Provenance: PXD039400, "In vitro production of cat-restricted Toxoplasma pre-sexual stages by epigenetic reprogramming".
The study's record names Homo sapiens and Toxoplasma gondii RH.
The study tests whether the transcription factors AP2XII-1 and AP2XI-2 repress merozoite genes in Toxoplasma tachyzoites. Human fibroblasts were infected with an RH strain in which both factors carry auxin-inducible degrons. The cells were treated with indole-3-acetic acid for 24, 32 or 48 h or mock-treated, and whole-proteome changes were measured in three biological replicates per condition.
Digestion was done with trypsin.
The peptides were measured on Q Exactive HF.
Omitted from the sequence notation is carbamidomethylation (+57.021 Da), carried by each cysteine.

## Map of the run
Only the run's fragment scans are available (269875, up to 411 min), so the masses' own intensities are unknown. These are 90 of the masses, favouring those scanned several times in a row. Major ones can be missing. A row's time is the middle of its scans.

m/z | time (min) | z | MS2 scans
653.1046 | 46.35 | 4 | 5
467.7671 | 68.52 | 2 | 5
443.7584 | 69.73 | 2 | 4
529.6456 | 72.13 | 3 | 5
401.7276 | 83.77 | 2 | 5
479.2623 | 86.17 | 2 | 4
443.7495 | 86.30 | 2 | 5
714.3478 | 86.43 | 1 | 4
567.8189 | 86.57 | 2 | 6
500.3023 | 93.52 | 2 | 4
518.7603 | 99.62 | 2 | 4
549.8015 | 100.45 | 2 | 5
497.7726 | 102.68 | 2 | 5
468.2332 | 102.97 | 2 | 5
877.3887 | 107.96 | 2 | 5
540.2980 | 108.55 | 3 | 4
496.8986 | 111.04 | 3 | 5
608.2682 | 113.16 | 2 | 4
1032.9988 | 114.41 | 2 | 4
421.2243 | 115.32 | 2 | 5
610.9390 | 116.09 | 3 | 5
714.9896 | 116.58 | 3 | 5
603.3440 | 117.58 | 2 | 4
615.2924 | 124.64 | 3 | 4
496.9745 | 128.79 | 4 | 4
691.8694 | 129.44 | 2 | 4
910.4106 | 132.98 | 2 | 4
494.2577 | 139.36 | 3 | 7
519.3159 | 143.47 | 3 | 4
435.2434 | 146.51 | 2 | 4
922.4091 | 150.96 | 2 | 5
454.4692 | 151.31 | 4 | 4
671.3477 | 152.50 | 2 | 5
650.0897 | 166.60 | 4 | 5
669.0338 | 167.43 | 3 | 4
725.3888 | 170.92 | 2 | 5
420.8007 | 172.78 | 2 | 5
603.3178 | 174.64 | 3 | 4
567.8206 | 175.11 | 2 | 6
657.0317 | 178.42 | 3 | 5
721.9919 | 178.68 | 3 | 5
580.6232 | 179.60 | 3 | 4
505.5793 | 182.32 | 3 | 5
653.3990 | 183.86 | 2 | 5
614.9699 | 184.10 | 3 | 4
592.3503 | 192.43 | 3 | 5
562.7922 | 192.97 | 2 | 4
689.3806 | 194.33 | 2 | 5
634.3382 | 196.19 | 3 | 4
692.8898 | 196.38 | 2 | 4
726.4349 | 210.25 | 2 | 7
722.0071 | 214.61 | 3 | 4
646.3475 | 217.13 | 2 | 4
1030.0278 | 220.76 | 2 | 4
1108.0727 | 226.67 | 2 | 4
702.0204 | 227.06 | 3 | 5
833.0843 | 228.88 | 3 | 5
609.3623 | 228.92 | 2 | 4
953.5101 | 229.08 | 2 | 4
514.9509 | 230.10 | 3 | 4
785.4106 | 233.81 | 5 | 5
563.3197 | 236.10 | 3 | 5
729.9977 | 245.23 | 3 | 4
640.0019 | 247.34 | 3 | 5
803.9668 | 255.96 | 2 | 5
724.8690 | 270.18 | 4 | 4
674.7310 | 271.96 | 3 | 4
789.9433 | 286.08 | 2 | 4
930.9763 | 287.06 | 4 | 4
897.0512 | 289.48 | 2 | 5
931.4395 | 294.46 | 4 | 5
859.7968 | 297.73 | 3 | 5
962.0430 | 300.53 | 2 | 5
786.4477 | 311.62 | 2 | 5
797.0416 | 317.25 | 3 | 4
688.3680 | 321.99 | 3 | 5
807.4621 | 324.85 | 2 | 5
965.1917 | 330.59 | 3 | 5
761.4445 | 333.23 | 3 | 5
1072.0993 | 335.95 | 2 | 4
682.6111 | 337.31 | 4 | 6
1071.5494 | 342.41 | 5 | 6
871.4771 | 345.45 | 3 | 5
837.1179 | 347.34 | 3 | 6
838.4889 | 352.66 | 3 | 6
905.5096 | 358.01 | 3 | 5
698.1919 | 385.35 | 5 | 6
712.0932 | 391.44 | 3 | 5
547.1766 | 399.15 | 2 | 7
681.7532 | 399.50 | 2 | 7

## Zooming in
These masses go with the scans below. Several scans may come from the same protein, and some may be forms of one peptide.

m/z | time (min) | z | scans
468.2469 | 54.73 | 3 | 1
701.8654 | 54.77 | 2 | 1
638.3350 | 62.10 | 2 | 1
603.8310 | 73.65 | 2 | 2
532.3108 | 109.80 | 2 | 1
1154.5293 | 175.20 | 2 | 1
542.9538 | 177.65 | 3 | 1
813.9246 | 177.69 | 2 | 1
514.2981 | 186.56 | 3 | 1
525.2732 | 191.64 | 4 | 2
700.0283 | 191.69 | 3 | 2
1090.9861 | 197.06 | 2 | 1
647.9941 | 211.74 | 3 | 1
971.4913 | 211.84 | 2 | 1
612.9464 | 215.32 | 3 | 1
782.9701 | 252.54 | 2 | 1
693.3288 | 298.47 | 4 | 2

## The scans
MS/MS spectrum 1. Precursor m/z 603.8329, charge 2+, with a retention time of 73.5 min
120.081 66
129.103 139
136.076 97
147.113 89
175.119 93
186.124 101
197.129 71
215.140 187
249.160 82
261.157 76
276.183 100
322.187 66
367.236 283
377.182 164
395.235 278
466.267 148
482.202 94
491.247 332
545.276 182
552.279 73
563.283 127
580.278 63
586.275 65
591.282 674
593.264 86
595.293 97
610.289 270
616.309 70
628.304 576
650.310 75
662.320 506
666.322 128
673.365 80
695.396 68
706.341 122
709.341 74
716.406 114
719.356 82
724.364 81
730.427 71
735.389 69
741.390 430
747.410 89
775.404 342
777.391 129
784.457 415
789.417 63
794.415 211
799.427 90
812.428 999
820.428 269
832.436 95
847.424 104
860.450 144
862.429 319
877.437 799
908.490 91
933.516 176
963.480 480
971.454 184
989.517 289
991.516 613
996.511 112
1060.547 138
Annotated peaks:
147.113: y1+ +K
261.157: y2+ +N
491.247: y4+ +TE
628.304: y5+ +H
741.390: y6+ +I
812.428: y7+ +A
395.235: b4+
466.267: b5+ +A
716.406: b7+ +IH
1060.547: b10+ +TEN
129.103: y1-H2O+
610.289: y5-H2O+
724.364: y6-NH3+
794.415: y7-H2O+
908.490: y8-NH3+
367.236: a4+
322.187: int AIH
482.202: int HTEN
Potential peptides:
1. [Gln->pyro-Glu]-QGLIAIHTENK, probability 0.90
From: CAAX prenyl protease (TGRH88_000210, A0A7J6KF13, Toxoplasma gondii)

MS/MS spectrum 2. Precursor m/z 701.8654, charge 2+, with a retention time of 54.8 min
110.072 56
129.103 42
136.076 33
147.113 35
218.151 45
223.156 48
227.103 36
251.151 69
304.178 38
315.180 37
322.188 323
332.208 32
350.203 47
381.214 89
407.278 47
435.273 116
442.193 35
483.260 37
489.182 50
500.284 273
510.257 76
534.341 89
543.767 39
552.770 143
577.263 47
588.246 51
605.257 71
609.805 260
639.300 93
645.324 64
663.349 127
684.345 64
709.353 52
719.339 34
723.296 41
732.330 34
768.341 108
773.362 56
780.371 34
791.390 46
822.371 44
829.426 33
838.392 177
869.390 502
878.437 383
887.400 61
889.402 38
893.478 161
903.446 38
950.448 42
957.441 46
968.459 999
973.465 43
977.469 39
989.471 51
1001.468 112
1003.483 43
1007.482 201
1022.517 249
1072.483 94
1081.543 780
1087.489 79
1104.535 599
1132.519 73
Annotated peaks:
147.113: y1+ +K
218.151: y2+ +A
381.214: y3+ +Y
510.257: y4+ +E
639.300: y5+ +E
768.341: y6+ +E
869.390: y7+ +T
968.459: y8+ +V
1081.543: y9+ +L
609.805: y10++ +H
645.324: y11++ +A
322.188: b3+ +LAH
435.273: b4+ +L
534.341: b5+ +V
893.478: b8+ +TEE
1022.517: b9+ +E
129.103: y1-H2O+
950.448: y8-H2O+
304.178: b3-H2O+
407.278: a4+
223.156: int HL-CO
251.151: int HL
489.182: int TEEE
110.072: imm H
136.076: imm Y
Potential peptides:
1. LAHLVTEEEYAK, probability 0.99
From: CAAX prenyl protease (TGRH88_000210, A0A7J6KF13, Toxoplasma gondii)
Looks chimeric with: ISVPESQYPANAK, charge 2, m/z 702.36; its peaks: y5+ 500.284, y6+ 663.349, y8+ 878.437, y9+ 1007.482, y10+ 1104.535

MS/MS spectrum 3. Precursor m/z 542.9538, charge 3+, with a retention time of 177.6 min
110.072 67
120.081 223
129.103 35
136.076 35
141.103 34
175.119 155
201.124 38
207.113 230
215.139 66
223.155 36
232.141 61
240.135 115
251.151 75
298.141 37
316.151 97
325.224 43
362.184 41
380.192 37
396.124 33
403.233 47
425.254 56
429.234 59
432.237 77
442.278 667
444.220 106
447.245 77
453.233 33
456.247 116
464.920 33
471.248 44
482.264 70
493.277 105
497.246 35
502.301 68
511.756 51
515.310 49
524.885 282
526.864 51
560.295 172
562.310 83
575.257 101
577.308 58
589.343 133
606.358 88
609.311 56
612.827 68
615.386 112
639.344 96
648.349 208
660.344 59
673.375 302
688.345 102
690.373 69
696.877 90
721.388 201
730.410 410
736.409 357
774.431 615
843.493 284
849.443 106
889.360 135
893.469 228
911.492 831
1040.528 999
Annotated peaks:
175.119: y1+ +R
432.237: y3+ +WA
560.295: y4+ +Q
673.375: y5+ +I
774.431: y6+ +T
911.492: y7+ +H
456.247: y7++
1040.528: y8+ +E
577.308: y9++ +I
612.827: y10++ +A
648.349: y11++ +A
696.877: y12++ +P
464.920: y12+++
893.469: y7-H2O+
447.245: y7-H2O++
511.756: y8-H2O++
639.344: y11-H2O++
207.113: a2+
215.139: int TI
240.135: int PAA
482.264: int PAAIE
110.072: imm H
120.081: imm F
Potential peptides:
1. SFPAAIEHTIQWAR, probability 0.99
From: Ubiquitin-like modifier-activating enzyme 6 (UBA6, A0AVT1, Homo sapiens)
Looks chimeric with: HLELLDKEQQAQFFPGLR, charge 4, m/z 543.04; its peaks: b2+ 251.151, b3+ 380.192, y4+ 442.278, b4+ 493.277, y5+ 589.343, b5+ 606.358, b6+ 721.388

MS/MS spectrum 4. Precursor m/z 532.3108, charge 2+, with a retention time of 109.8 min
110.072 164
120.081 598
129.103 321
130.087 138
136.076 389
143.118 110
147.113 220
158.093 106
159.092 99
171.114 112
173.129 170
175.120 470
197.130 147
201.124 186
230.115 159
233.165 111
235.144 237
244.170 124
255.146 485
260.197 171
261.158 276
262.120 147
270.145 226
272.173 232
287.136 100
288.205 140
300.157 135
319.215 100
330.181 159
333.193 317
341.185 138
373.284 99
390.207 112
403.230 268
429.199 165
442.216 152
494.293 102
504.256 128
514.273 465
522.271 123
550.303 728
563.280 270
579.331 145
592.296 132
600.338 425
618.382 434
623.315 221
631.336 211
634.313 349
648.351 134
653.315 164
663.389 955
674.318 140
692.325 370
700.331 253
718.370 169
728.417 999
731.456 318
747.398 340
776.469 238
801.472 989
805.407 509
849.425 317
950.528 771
Annotated peaks:
147.113: y1+ +K
261.158: y2+ +N
403.230: y4+ +AA
550.303: y5+ +F
663.389: y6+ +L
776.469: y7+ +L
950.528: y9+ +SS
201.124: b2+ +LS
129.103: y1-H2O+
130.087: y1-NH3+
270.145: b3-H2O+
173.129: a2+
120.081: imm F
Potential peptides:
1. LSSLLFAANK, probability 0.99
From: Phosphatidylinositol transfer protein beta isoform, putative (BN1205_083325, A0A0F7V5E3, Toxoplasma gondii)

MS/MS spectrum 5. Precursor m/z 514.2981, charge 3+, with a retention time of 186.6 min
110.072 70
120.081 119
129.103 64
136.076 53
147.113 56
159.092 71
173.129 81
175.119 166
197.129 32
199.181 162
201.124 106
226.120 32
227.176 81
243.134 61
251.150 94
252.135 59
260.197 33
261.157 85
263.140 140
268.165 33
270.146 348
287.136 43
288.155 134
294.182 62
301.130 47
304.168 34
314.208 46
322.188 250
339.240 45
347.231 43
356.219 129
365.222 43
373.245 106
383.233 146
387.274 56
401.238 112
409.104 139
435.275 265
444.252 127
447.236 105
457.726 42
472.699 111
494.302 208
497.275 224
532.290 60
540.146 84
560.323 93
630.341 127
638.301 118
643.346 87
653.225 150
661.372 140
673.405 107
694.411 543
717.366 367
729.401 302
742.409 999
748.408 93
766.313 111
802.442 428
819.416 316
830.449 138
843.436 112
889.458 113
Annotated peaks:
147.113: y1+ +K
260.197: y2+ +L
347.231: y3+ +S
494.302: y4+ +F
694.411: y6+ +SI
251.150: b2+ +IH
322.188: b3+ +A
435.275: b4+ +L
661.372: b6+ +PE
748.408: b7+ +S
129.103: y1-H2O+
643.346: b6-H2O+
110.072: imm H
120.081: imm F
Potential peptides:
1. IHALPESVSIFSLK, probability 0.99
From: Cyclin-dependent kinase 17 (CDK17, Q00537, Homo sapiens)
Looks chimeric with: LLELLWNK, charge 2, m/z 514.81; its peaks: b2+ 227.176, y2+ 261.157, b3+ 356.219, y3+ 447.236, y4+ 560.323, y5+ 673.405

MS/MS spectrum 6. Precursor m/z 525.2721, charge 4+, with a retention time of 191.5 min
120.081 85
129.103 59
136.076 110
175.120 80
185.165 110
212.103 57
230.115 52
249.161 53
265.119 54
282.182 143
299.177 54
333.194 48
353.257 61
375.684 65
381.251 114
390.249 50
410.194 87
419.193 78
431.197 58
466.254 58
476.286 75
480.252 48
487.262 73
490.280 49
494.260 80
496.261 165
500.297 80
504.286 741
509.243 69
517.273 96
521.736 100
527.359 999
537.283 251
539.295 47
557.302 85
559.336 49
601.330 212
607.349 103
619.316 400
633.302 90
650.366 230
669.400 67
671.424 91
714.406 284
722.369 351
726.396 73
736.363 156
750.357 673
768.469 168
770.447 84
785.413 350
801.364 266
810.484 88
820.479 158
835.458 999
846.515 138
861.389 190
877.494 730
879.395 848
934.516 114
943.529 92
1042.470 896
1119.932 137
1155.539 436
Annotated peaks:
175.120: y1+ +R
390.249: y3+ +SK
619.316: y5+ +DN
750.357: y6+ +M
375.684: y6++
879.395: y7+ +E
1042.470: y8+ +Y
521.736: y8++
1155.539: y9+ +L
504.286: b4+
601.330: b5+ +P
714.406: b6+ +L
943.529: b8+ +TQ
861.389: y7-H2O+
431.197: y7-H2O++
633.302: y10-H2O++
487.262: b4-NH3+
476.286: a4+
212.103: int TQ-H2O
230.115: int TQ
120.081: imm F
136.076: imm Y
Potential peptides:
1. KLDFPLTQLYEMDNSKR, probability 0.99
From: CAAX prenyl protease (TGRH88_000210, A0A7J6KF13, Toxoplasma gondii)

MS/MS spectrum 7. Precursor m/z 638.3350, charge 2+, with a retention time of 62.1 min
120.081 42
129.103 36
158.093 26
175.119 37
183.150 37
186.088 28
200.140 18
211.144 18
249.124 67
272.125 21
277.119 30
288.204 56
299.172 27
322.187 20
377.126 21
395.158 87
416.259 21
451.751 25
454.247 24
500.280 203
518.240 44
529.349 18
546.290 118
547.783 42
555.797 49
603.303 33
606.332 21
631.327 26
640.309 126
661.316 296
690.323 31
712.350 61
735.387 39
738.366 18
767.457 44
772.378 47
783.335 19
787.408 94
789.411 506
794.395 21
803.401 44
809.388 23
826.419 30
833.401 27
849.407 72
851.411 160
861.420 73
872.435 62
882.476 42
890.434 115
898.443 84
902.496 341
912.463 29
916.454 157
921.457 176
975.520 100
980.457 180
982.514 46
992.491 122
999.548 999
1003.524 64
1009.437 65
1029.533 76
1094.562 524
Annotated peaks:
175.119: y1+ +R
288.204: y2+ +L
546.290: y4+ +EE
661.316: y5+ +D
789.411: y6+ +K
902.496: y7+ +L
451.751: y7++
999.548: y8+ +P
500.280: y8++
277.119: b2+ +FE
158.093: y1-NH3+
772.378: y6-NH3+
982.514: y8-NH3+
555.797: y9-H2O++
299.172: b5-H2O++
249.124: a2+
183.150: int PL-CO
211.144: int PL
712.350: int PLKDEE
120.081: imm F
Potential peptides:
1. FEPLKDEELR, probability 0.99
From: CAAX prenyl protease (TGRH88_000210, A0A7J6KF13, Toxoplasma gondii)
Looks chimeric with: DGVVSETQPDDTHIQLR, charge 3, m/z 637.31; its peaks: b3+ 272.125, y3+ 416.259, y4+ 529.349, y6+ 767.457, y7+ 882.476, y9+ 1094.562

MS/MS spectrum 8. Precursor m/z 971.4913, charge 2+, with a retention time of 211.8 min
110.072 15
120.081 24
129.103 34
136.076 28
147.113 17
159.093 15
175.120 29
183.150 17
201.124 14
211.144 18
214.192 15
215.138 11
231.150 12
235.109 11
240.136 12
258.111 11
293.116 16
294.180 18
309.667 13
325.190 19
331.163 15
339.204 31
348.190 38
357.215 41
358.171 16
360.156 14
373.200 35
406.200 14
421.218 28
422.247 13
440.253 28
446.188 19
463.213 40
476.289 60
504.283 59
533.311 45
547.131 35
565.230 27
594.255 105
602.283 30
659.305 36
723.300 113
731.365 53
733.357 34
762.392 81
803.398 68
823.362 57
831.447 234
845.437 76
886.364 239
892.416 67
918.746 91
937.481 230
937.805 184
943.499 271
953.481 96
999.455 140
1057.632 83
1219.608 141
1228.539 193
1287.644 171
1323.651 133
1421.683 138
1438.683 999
Compared with scan 6, the neutral mass is about 156.09 Da lighter. Shared peaks include that scan's b4+. Moved by the same mass: scan 6's y5+ to 463.213 (y4+ here), y6+ to 594.255 (y5+ here), y7+ to 723.300 (y6+ here), y8+ to 886.364 (y7+ here), y9+ to 999.455 (y8+ here).
Annotated peaks:
147.113: y1+ +K
348.190: y3+ +NS
463.213: y4+ +D
594.255: y5+ +M
723.300: y6+ +E
886.364: y7+ +Y
999.455: y8+ +L
1228.539: y10+ +TQ
1438.683: y12+ +PL
357.215: b3+ +KLD
504.283: b4+ +F
129.103: y1-H2O+
331.163: y3-NH3+
446.188: y4-NH3+
1323.651: y11-H2O+
1421.683: y12-NH3+
339.204: b3-H2O+
731.365: b12-H2O++
214.192: a2+
476.289: a4+
183.150: int PL-CO
211.144: int PL
215.138: int LT
293.116: int YE
360.156: int DFP
406.200: int LYE
440.253: int PLTQ
120.081: imm F
136.076: imm Y
Potential peptides:
1. KLDFPLTQLYEMDNSK, probability 0.99
From: CAAX prenyl protease (TGRH88_000210, A0A7J6KF13, Toxoplasma gondii)

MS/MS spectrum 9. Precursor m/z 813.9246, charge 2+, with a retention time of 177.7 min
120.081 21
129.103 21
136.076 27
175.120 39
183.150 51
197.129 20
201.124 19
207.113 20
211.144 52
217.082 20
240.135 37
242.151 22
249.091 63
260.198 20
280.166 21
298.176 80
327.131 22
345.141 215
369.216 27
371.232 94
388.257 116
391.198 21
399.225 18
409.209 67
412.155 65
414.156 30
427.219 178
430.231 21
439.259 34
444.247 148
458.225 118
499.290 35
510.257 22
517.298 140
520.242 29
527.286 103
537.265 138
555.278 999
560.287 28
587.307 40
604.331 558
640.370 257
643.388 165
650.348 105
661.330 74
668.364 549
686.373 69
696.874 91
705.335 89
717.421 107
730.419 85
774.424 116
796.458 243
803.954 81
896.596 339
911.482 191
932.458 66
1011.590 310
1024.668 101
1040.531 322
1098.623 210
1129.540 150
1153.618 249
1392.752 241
Same neutral mass as scan 3, at another charge and at about the same time. Shared peaks include scan 3's y1+, y4+, y6+, y7+, y8+ and y12++.
Annotated peaks:
175.120: y1+ +R
560.287: y4+ +QWA
774.424: y6+ +TI
911.482: y7+ +H
1040.531: y8+ +E
1153.618: y9+ +I
1392.752: y12+ +PAA
696.874: y12++
587.307: b6+
427.219: b8++ +EH
207.113: a2+
120.081: imm F
Potential peptides:
1. SFPAAIEHTIQWAR, probability 0.99
From: Ubiquitin-like modifier-activating enzyme 6 (UBA6, A0AVT1, Homo sapiens)

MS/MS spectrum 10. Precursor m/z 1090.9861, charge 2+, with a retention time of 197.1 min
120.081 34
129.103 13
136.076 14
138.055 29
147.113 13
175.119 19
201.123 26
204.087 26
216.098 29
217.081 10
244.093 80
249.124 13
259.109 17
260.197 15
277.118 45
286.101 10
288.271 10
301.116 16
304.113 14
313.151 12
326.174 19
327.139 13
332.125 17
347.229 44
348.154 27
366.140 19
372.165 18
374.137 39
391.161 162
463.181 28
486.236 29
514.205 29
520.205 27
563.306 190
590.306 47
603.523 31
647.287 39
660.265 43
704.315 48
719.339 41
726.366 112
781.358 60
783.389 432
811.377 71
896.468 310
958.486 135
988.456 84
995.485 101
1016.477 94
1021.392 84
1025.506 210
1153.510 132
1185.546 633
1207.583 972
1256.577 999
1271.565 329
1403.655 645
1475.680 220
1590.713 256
Annotated peaks:
147.113: y1+ +K
260.197: y2+ +L
347.229: y3+ +S
563.306: y5+ +SE
726.366: y6+ +Y
783.389: y7+ +G
896.468: y8+ +L
1025.506: y9+ +E
1185.546: y10+ +C
1256.577: y11+ +A
1403.655: y12+ +F
244.093: b2+ +NE
391.161: b3+ +F
520.205: b4+ +E
129.103: y1-H2O+
374.137: b3-NH3+
216.098: a2+
201.123: int SL
217.081: int SE
249.124: int EF-CO
259.109: int EF-H2O
277.118: int EF
304.113: int SES
348.154: int FEA
463.181: int FEAD
120.081: imm F
136.076: imm Y
Potential peptides:
1. NEFEADAFACELGYSESLK picked at isotope +1, probability 0.99
From: CAAX prenyl protease (TGRH88_000210, A0A7J6KF13, Toxoplasma gondii)

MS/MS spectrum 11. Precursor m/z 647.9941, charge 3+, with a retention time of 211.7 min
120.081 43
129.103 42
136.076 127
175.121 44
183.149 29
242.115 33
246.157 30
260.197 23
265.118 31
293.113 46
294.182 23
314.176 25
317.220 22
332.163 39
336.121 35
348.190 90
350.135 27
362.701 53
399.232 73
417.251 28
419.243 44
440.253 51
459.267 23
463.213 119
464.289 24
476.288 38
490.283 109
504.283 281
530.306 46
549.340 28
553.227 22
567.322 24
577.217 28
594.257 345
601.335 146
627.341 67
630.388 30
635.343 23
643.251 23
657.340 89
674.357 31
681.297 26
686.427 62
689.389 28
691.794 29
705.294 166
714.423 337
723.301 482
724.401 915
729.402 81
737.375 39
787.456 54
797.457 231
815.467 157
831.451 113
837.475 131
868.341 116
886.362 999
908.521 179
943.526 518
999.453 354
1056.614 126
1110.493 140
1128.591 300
The same neutral mass as scan 8, in a different charge state and at about the same time. Recurring here: that scan's b4+, y3+, y4+, y5+, y6+, y7+ and y8+.
Annotated peaks:
348.190: y3+ +NSK
463.213: y4+ +D
594.257: y5+ +M
723.301: y6+ +E
886.362: y7+ +Y
999.453: y8+ +L
504.283: b4+
601.335: b5+ +P
714.423: b6+ +L
815.467: b7+ +T
943.526: b8+ +Q
1056.614: b9+ +L
129.103: y1-H2O+
705.294: y6-H2O+
1110.493: y9-NH3+
797.457: b7-H2O+
399.232: b7-H2O++
476.288: a4+
686.427: a6+
265.118: int YE-CO
293.113: int YE
440.253: int PLTQ
120.081: imm F
136.076: imm Y
Potential peptides:
1. KLDFPLTQLYEMDNSK, probability 0.99
From: CAAX prenyl protease (TGRH88_000210, A0A7J6KF13, Toxoplasma gondii)

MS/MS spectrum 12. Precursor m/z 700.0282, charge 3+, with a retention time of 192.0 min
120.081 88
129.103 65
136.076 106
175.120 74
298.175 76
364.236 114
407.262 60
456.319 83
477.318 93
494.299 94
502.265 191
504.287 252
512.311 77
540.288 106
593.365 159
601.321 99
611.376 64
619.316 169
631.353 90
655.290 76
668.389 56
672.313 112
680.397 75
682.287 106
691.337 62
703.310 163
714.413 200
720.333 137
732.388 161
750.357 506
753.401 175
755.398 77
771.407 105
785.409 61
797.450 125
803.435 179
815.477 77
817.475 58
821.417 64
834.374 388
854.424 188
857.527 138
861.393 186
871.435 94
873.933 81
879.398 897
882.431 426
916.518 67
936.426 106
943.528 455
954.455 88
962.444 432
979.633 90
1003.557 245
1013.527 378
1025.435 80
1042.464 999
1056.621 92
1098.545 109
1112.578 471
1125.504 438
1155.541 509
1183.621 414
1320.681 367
Same neutral mass as scan 6, at another charge and at about the same time. Shared peaks include scan 6's b6+, b8+, y1+, y5+, y6+, y7+, y8+ and y9+.
Annotated peaks:
175.120: y1+ +R
619.316: y5+
750.357: y6+ +M
879.398: y7+ +E
1042.464: y8+ +Y
1155.541: y9+ +L
871.435: y14++
504.287: b4+
714.413: b6+ +PL
815.477: b7+ +T
943.528: b8+ +Q
1056.621: b9+ +L
861.393: y7-H2O+
1025.435: y8-NH3+
797.450: b7-H2O+
120.081: imm F
136.076: imm Y
Potential peptides:
1. KLDFPLTQLYEMDNSKR, probability 0.99
From: CAAX prenyl protease (TGRH88_000210, A0A7J6KF13, Toxoplasma gondii)

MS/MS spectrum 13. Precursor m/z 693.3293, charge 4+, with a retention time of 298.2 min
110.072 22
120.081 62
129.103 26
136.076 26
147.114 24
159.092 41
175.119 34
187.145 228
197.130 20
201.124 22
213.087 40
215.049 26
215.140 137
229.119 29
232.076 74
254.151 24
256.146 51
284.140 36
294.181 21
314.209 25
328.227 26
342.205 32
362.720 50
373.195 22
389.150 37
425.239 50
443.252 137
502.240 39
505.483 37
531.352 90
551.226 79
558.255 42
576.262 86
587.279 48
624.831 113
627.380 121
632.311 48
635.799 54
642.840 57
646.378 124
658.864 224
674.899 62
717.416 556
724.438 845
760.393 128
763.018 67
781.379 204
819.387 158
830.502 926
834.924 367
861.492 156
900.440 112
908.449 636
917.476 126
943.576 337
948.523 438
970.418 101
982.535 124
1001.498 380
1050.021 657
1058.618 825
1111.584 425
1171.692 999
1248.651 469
Annotated peaks:
175.119: y1+ +R
627.380: y5+
724.438: y6+ +P
362.720: y6++
861.492: y7+ +H
948.523: y8+ +S
1111.584: y9+ +Y
1248.651: y10+ +H
624.831: y10++
834.924: y13++ +SFW
908.449: y14++ +F
1001.498: y15++ +W
1050.021: y16++ +P
232.076: b2+ +AC
201.124: int LD-CO
213.087: int DP
229.119: int LD
256.146: int PW-CO
284.140: int PW
389.150: int CLD
110.072: imm H
120.081: imm F
136.076: imm Y
159.092: imm W
Potential peptides:
1. ACLDPDPWFSFWHYSHPPLLER, probability 0.99
From: CAAX prenyl protease (TGRH88_000210, A0A7J6KF13, Toxoplasma gondii)

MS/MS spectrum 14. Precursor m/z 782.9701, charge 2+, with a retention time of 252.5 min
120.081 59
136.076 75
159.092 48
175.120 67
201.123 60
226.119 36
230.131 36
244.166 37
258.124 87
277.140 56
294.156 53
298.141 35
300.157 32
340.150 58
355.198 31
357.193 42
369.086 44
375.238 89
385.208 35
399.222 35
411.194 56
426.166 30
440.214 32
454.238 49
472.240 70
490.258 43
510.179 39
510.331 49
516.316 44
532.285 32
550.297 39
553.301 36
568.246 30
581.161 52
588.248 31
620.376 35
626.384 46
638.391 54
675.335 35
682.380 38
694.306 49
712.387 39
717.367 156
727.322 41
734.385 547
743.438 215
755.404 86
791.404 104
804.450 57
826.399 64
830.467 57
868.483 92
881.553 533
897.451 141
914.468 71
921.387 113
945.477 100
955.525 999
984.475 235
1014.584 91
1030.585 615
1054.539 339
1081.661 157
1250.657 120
Annotated peaks:
244.166: y2+ +PK
881.553: y8+
1081.661: y10+ +SL
385.208: b4+
355.198: y3-NH3+
553.301: b6-H2O+
Potential peptides:
1. GLVDVSLPVSILQPK, probability 0.30
From: Phosphatidylinositol transfer protein beta isoform, putative (BN1205_083325, A0A0F7V5E3, Toxoplasma gondii), if the peptide is right

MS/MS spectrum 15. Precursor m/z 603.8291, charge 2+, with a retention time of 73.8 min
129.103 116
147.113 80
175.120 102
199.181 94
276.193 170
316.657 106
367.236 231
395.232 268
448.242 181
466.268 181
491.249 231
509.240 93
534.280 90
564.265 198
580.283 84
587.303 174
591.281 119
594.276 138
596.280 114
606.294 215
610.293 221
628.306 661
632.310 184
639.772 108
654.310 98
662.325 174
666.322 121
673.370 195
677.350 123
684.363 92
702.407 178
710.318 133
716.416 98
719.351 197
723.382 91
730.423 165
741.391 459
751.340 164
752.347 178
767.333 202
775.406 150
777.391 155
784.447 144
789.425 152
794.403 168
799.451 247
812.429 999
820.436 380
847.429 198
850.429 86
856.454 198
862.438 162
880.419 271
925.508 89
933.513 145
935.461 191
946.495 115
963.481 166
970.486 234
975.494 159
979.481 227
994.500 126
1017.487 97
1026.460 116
The same precursor as scan 1 and at about the same time. The peaks in common include that scan's b4+, b5+, b7+, y1+, y4+, y5+, y6+ and y7+.
Annotated peaks:
147.113: y1+ +K
491.249: y4+ +TEN
628.306: y5+ +H
741.391: y6+ +I
812.429: y7+ +A
925.508: y8+ +I
395.232: b4+
466.268: b5+ +A
716.416: b7+ +IH
946.495: b9+ +TE
129.103: y1-H2O+
610.293: y5-H2O+
723.382: y6-H2O+
799.451: b8-H2O+
367.236: a4+
Potential peptides:
1. [Gln->pyro-Glu]-QGLIAIHTENK, probability 0.99
From: CAAX prenyl protease (TGRH88_000210, A0A7J6KF13, Toxoplasma gondii)

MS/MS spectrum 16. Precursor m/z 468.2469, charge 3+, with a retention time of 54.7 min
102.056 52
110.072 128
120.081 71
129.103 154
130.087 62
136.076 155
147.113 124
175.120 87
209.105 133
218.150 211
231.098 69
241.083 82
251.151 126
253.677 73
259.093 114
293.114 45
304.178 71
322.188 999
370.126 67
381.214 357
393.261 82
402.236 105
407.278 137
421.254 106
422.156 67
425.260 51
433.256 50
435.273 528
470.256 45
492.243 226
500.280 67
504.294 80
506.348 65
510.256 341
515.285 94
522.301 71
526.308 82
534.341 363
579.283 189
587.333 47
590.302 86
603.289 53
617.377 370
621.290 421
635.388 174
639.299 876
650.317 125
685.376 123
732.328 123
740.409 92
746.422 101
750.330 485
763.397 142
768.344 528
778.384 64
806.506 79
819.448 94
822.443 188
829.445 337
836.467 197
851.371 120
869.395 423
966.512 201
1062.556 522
Same neutral mass as scan 2, in a different charge state and at about the same time. Recurring here: that scan's b5+, y1+, y2+, y3+, y4+, y5+, y6+ and y7+.
Annotated peaks:
147.113: y1+ +K
218.150: y2+ +A
381.214: y3+ +Y
510.256: y4+ +E
639.299: y5+ +E
768.344: y6+ +E
869.395: y7+ +T
322.188: b3+ +LAH
435.273: b4+ +L
534.341: b5+ +V
635.388: b6+ +T
129.103: y1-H2O+
130.087: y1-NH3+
492.243: y4-H2O+
621.290: y5-H2O+
750.330: y6-H2O+
304.178: b3-H2O+
617.377: b6-H2O+
746.422: b7-H2O+
407.278: a4+
506.348: a5+
209.105: int AH
231.098: int TE
241.083: int EE-H2O
251.151: int HL
259.093: int EE
293.114: int EY
421.254: int AHLV
422.156: int EEY
102.056: imm E
110.072: imm H
136.076: imm Y
Potential peptides:
1. LAHLVTEEEYAK, probability 0.99
From: CAAX prenyl protease (TGRH88_000210, A0A7J6KF13, Toxoplasma gondii)

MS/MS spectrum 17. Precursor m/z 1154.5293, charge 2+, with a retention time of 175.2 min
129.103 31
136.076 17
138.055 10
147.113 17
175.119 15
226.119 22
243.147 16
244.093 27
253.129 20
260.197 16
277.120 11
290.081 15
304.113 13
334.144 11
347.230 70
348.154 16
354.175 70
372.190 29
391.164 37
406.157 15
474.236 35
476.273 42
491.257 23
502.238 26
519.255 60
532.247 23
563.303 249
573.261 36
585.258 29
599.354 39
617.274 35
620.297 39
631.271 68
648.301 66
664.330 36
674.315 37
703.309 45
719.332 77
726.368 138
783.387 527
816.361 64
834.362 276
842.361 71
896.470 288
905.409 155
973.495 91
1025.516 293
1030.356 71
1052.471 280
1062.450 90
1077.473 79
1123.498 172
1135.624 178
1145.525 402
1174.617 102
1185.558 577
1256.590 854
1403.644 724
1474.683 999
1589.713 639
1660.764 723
Annotated peaks:
147.113: y1+ +K
260.197: y2+ +L
347.230: y3+ +S
476.273: y4+ +E
563.303: y5+ +S
726.368: y6+ +Y
783.387: y7+ +G
896.470: y8+ +L
1025.516: y9+ +E
1185.558: y10+ +C
1256.590: y11+ +A
1403.644: y12+ +F
1474.683: y13+ +A
1589.713: y14+ +D
1660.764: y15+ +A
243.147: b2+ +KN
372.190: b3+ +E
519.255: b4+ +F
648.301: b5+ +E
719.332: b6+ +A
834.362: b7+ +D
905.409: b8+ +A
1052.471: b9+ +F
1123.498: b10+ +A
129.103: y1-H2O+
226.119: b2-NH3+
354.175: b3-H2O+
502.238: b4-NH3+
631.271: b5-NH3+
816.361: b7-H2O+
1145.525: parent-H2O++
244.093: int NE
277.120: int EF
290.081: int CE
304.113: int SES
348.154: int FEA
391.164: int NEF
136.076: imm Y
Potential peptides:
1. KNEFEADAFACELGYSESLK, probability 0.99
From: CAAX prenyl protease (TGRH88_000210, A0A7J6KF13, Toxoplasma gondii)

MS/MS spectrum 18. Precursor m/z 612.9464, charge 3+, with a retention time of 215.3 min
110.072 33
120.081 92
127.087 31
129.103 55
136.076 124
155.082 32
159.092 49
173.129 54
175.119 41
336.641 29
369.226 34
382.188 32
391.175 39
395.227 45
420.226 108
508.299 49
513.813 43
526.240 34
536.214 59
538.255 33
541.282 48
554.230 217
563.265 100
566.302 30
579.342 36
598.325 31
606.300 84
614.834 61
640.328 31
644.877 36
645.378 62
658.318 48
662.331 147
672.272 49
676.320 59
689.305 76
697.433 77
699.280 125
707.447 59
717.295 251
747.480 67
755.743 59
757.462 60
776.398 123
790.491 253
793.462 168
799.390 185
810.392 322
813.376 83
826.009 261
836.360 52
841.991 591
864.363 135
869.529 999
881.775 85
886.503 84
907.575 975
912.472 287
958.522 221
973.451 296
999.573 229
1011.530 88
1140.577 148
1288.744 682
Annotated peaks:
420.226: y3+ +WSK
606.300: y4+ +W
810.392: y6+ +GF
973.451: y7+ +Y
554.230: b6+
717.295: b7+ +Y
864.363: b8+ +F
129.103: y1-H2O+
536.214: b6-H2O+
699.280: b7-H2O+
526.240: a6+
391.175: int GFW
110.072: imm H
120.081: imm F
136.076: imm Y
159.092: imm W
Potential peptides:
1. SGHSNAYFYGFWWSK, probability 0.90
From: CAAX prenyl protease (TGRH88_000210, A0A7J6KF13, Toxoplasma gondii)

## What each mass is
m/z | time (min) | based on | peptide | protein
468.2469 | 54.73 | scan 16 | LAHLVTEEEYAK | CAAX prenyl protease (A0A7J6KF13)
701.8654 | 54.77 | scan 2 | LAHLVTEEEYAK | CAAX prenyl protease (A0A7J6KF13)
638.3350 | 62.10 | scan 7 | FEPLKDEELR | CAAX prenyl protease (A0A7J6KF13)
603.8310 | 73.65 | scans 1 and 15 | [Gln->pyro-Glu]-QGLIAIHTENK | CAAX prenyl protease (A0A7J6KF13)
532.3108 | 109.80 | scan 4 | LSSLLFAANK | Phosphatidylinositol transfer protein beta isoform, putative (A0A0F7V5E3)
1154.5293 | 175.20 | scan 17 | KNEFEADAFACELGYSESLK | CAAX prenyl protease (A0A7J6KF13)
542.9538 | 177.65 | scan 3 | SFPAAIEHTIQWAR | UBA6
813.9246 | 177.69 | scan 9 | SFPAAIEHTIQWAR | UBA6
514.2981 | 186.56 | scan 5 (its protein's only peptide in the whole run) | IHALPESVSIFSLK | CDK17 (rests on one peptide)
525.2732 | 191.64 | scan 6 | KLDFPLTQLYEMDNSKR | CAAX prenyl protease (A0A7J6KF13)
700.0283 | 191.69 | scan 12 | KLDFPLTQLYEMDNSKR | CAAX prenyl protease (A0A7J6KF13)
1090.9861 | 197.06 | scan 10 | NEFEADAFACELGYSESLK picked at isotope +1 | CAAX prenyl protease (A0A7J6KF13)
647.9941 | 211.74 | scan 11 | KLDFPLTQLYEMDNSK | CAAX prenyl protease (A0A7J6KF13)
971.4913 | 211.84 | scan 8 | KLDFPLTQLYEMDNSK | CAAX prenyl protease (A0A7J6KF13)
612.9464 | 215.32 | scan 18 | SGHSNAYFYGFWWSK | CAAX prenyl protease (A0A7J6KF13)
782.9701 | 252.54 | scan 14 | GLVDVSLPVSILQPK (only a guess) | Phosphatidylinositol transfer protein beta isoform, putative (A0A0F7V5E3), if the peptide is right
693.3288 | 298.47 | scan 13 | ACLDPDPWFSFWHYSHPPLLER | CAAX prenyl protease (A0A7J6KF13)

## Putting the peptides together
- Scans 1, 2, 6, 7, 8, 10, 11, 12, 13, 15, 16, 17 and 18: 9 peptides of CAAX prenyl protease (TGRH88_000210, A0A7J6KF13, Toxoplasma gondii). These scans cover residues 50-61, 217-226, 235-266 and 365-417 of its 432 residues.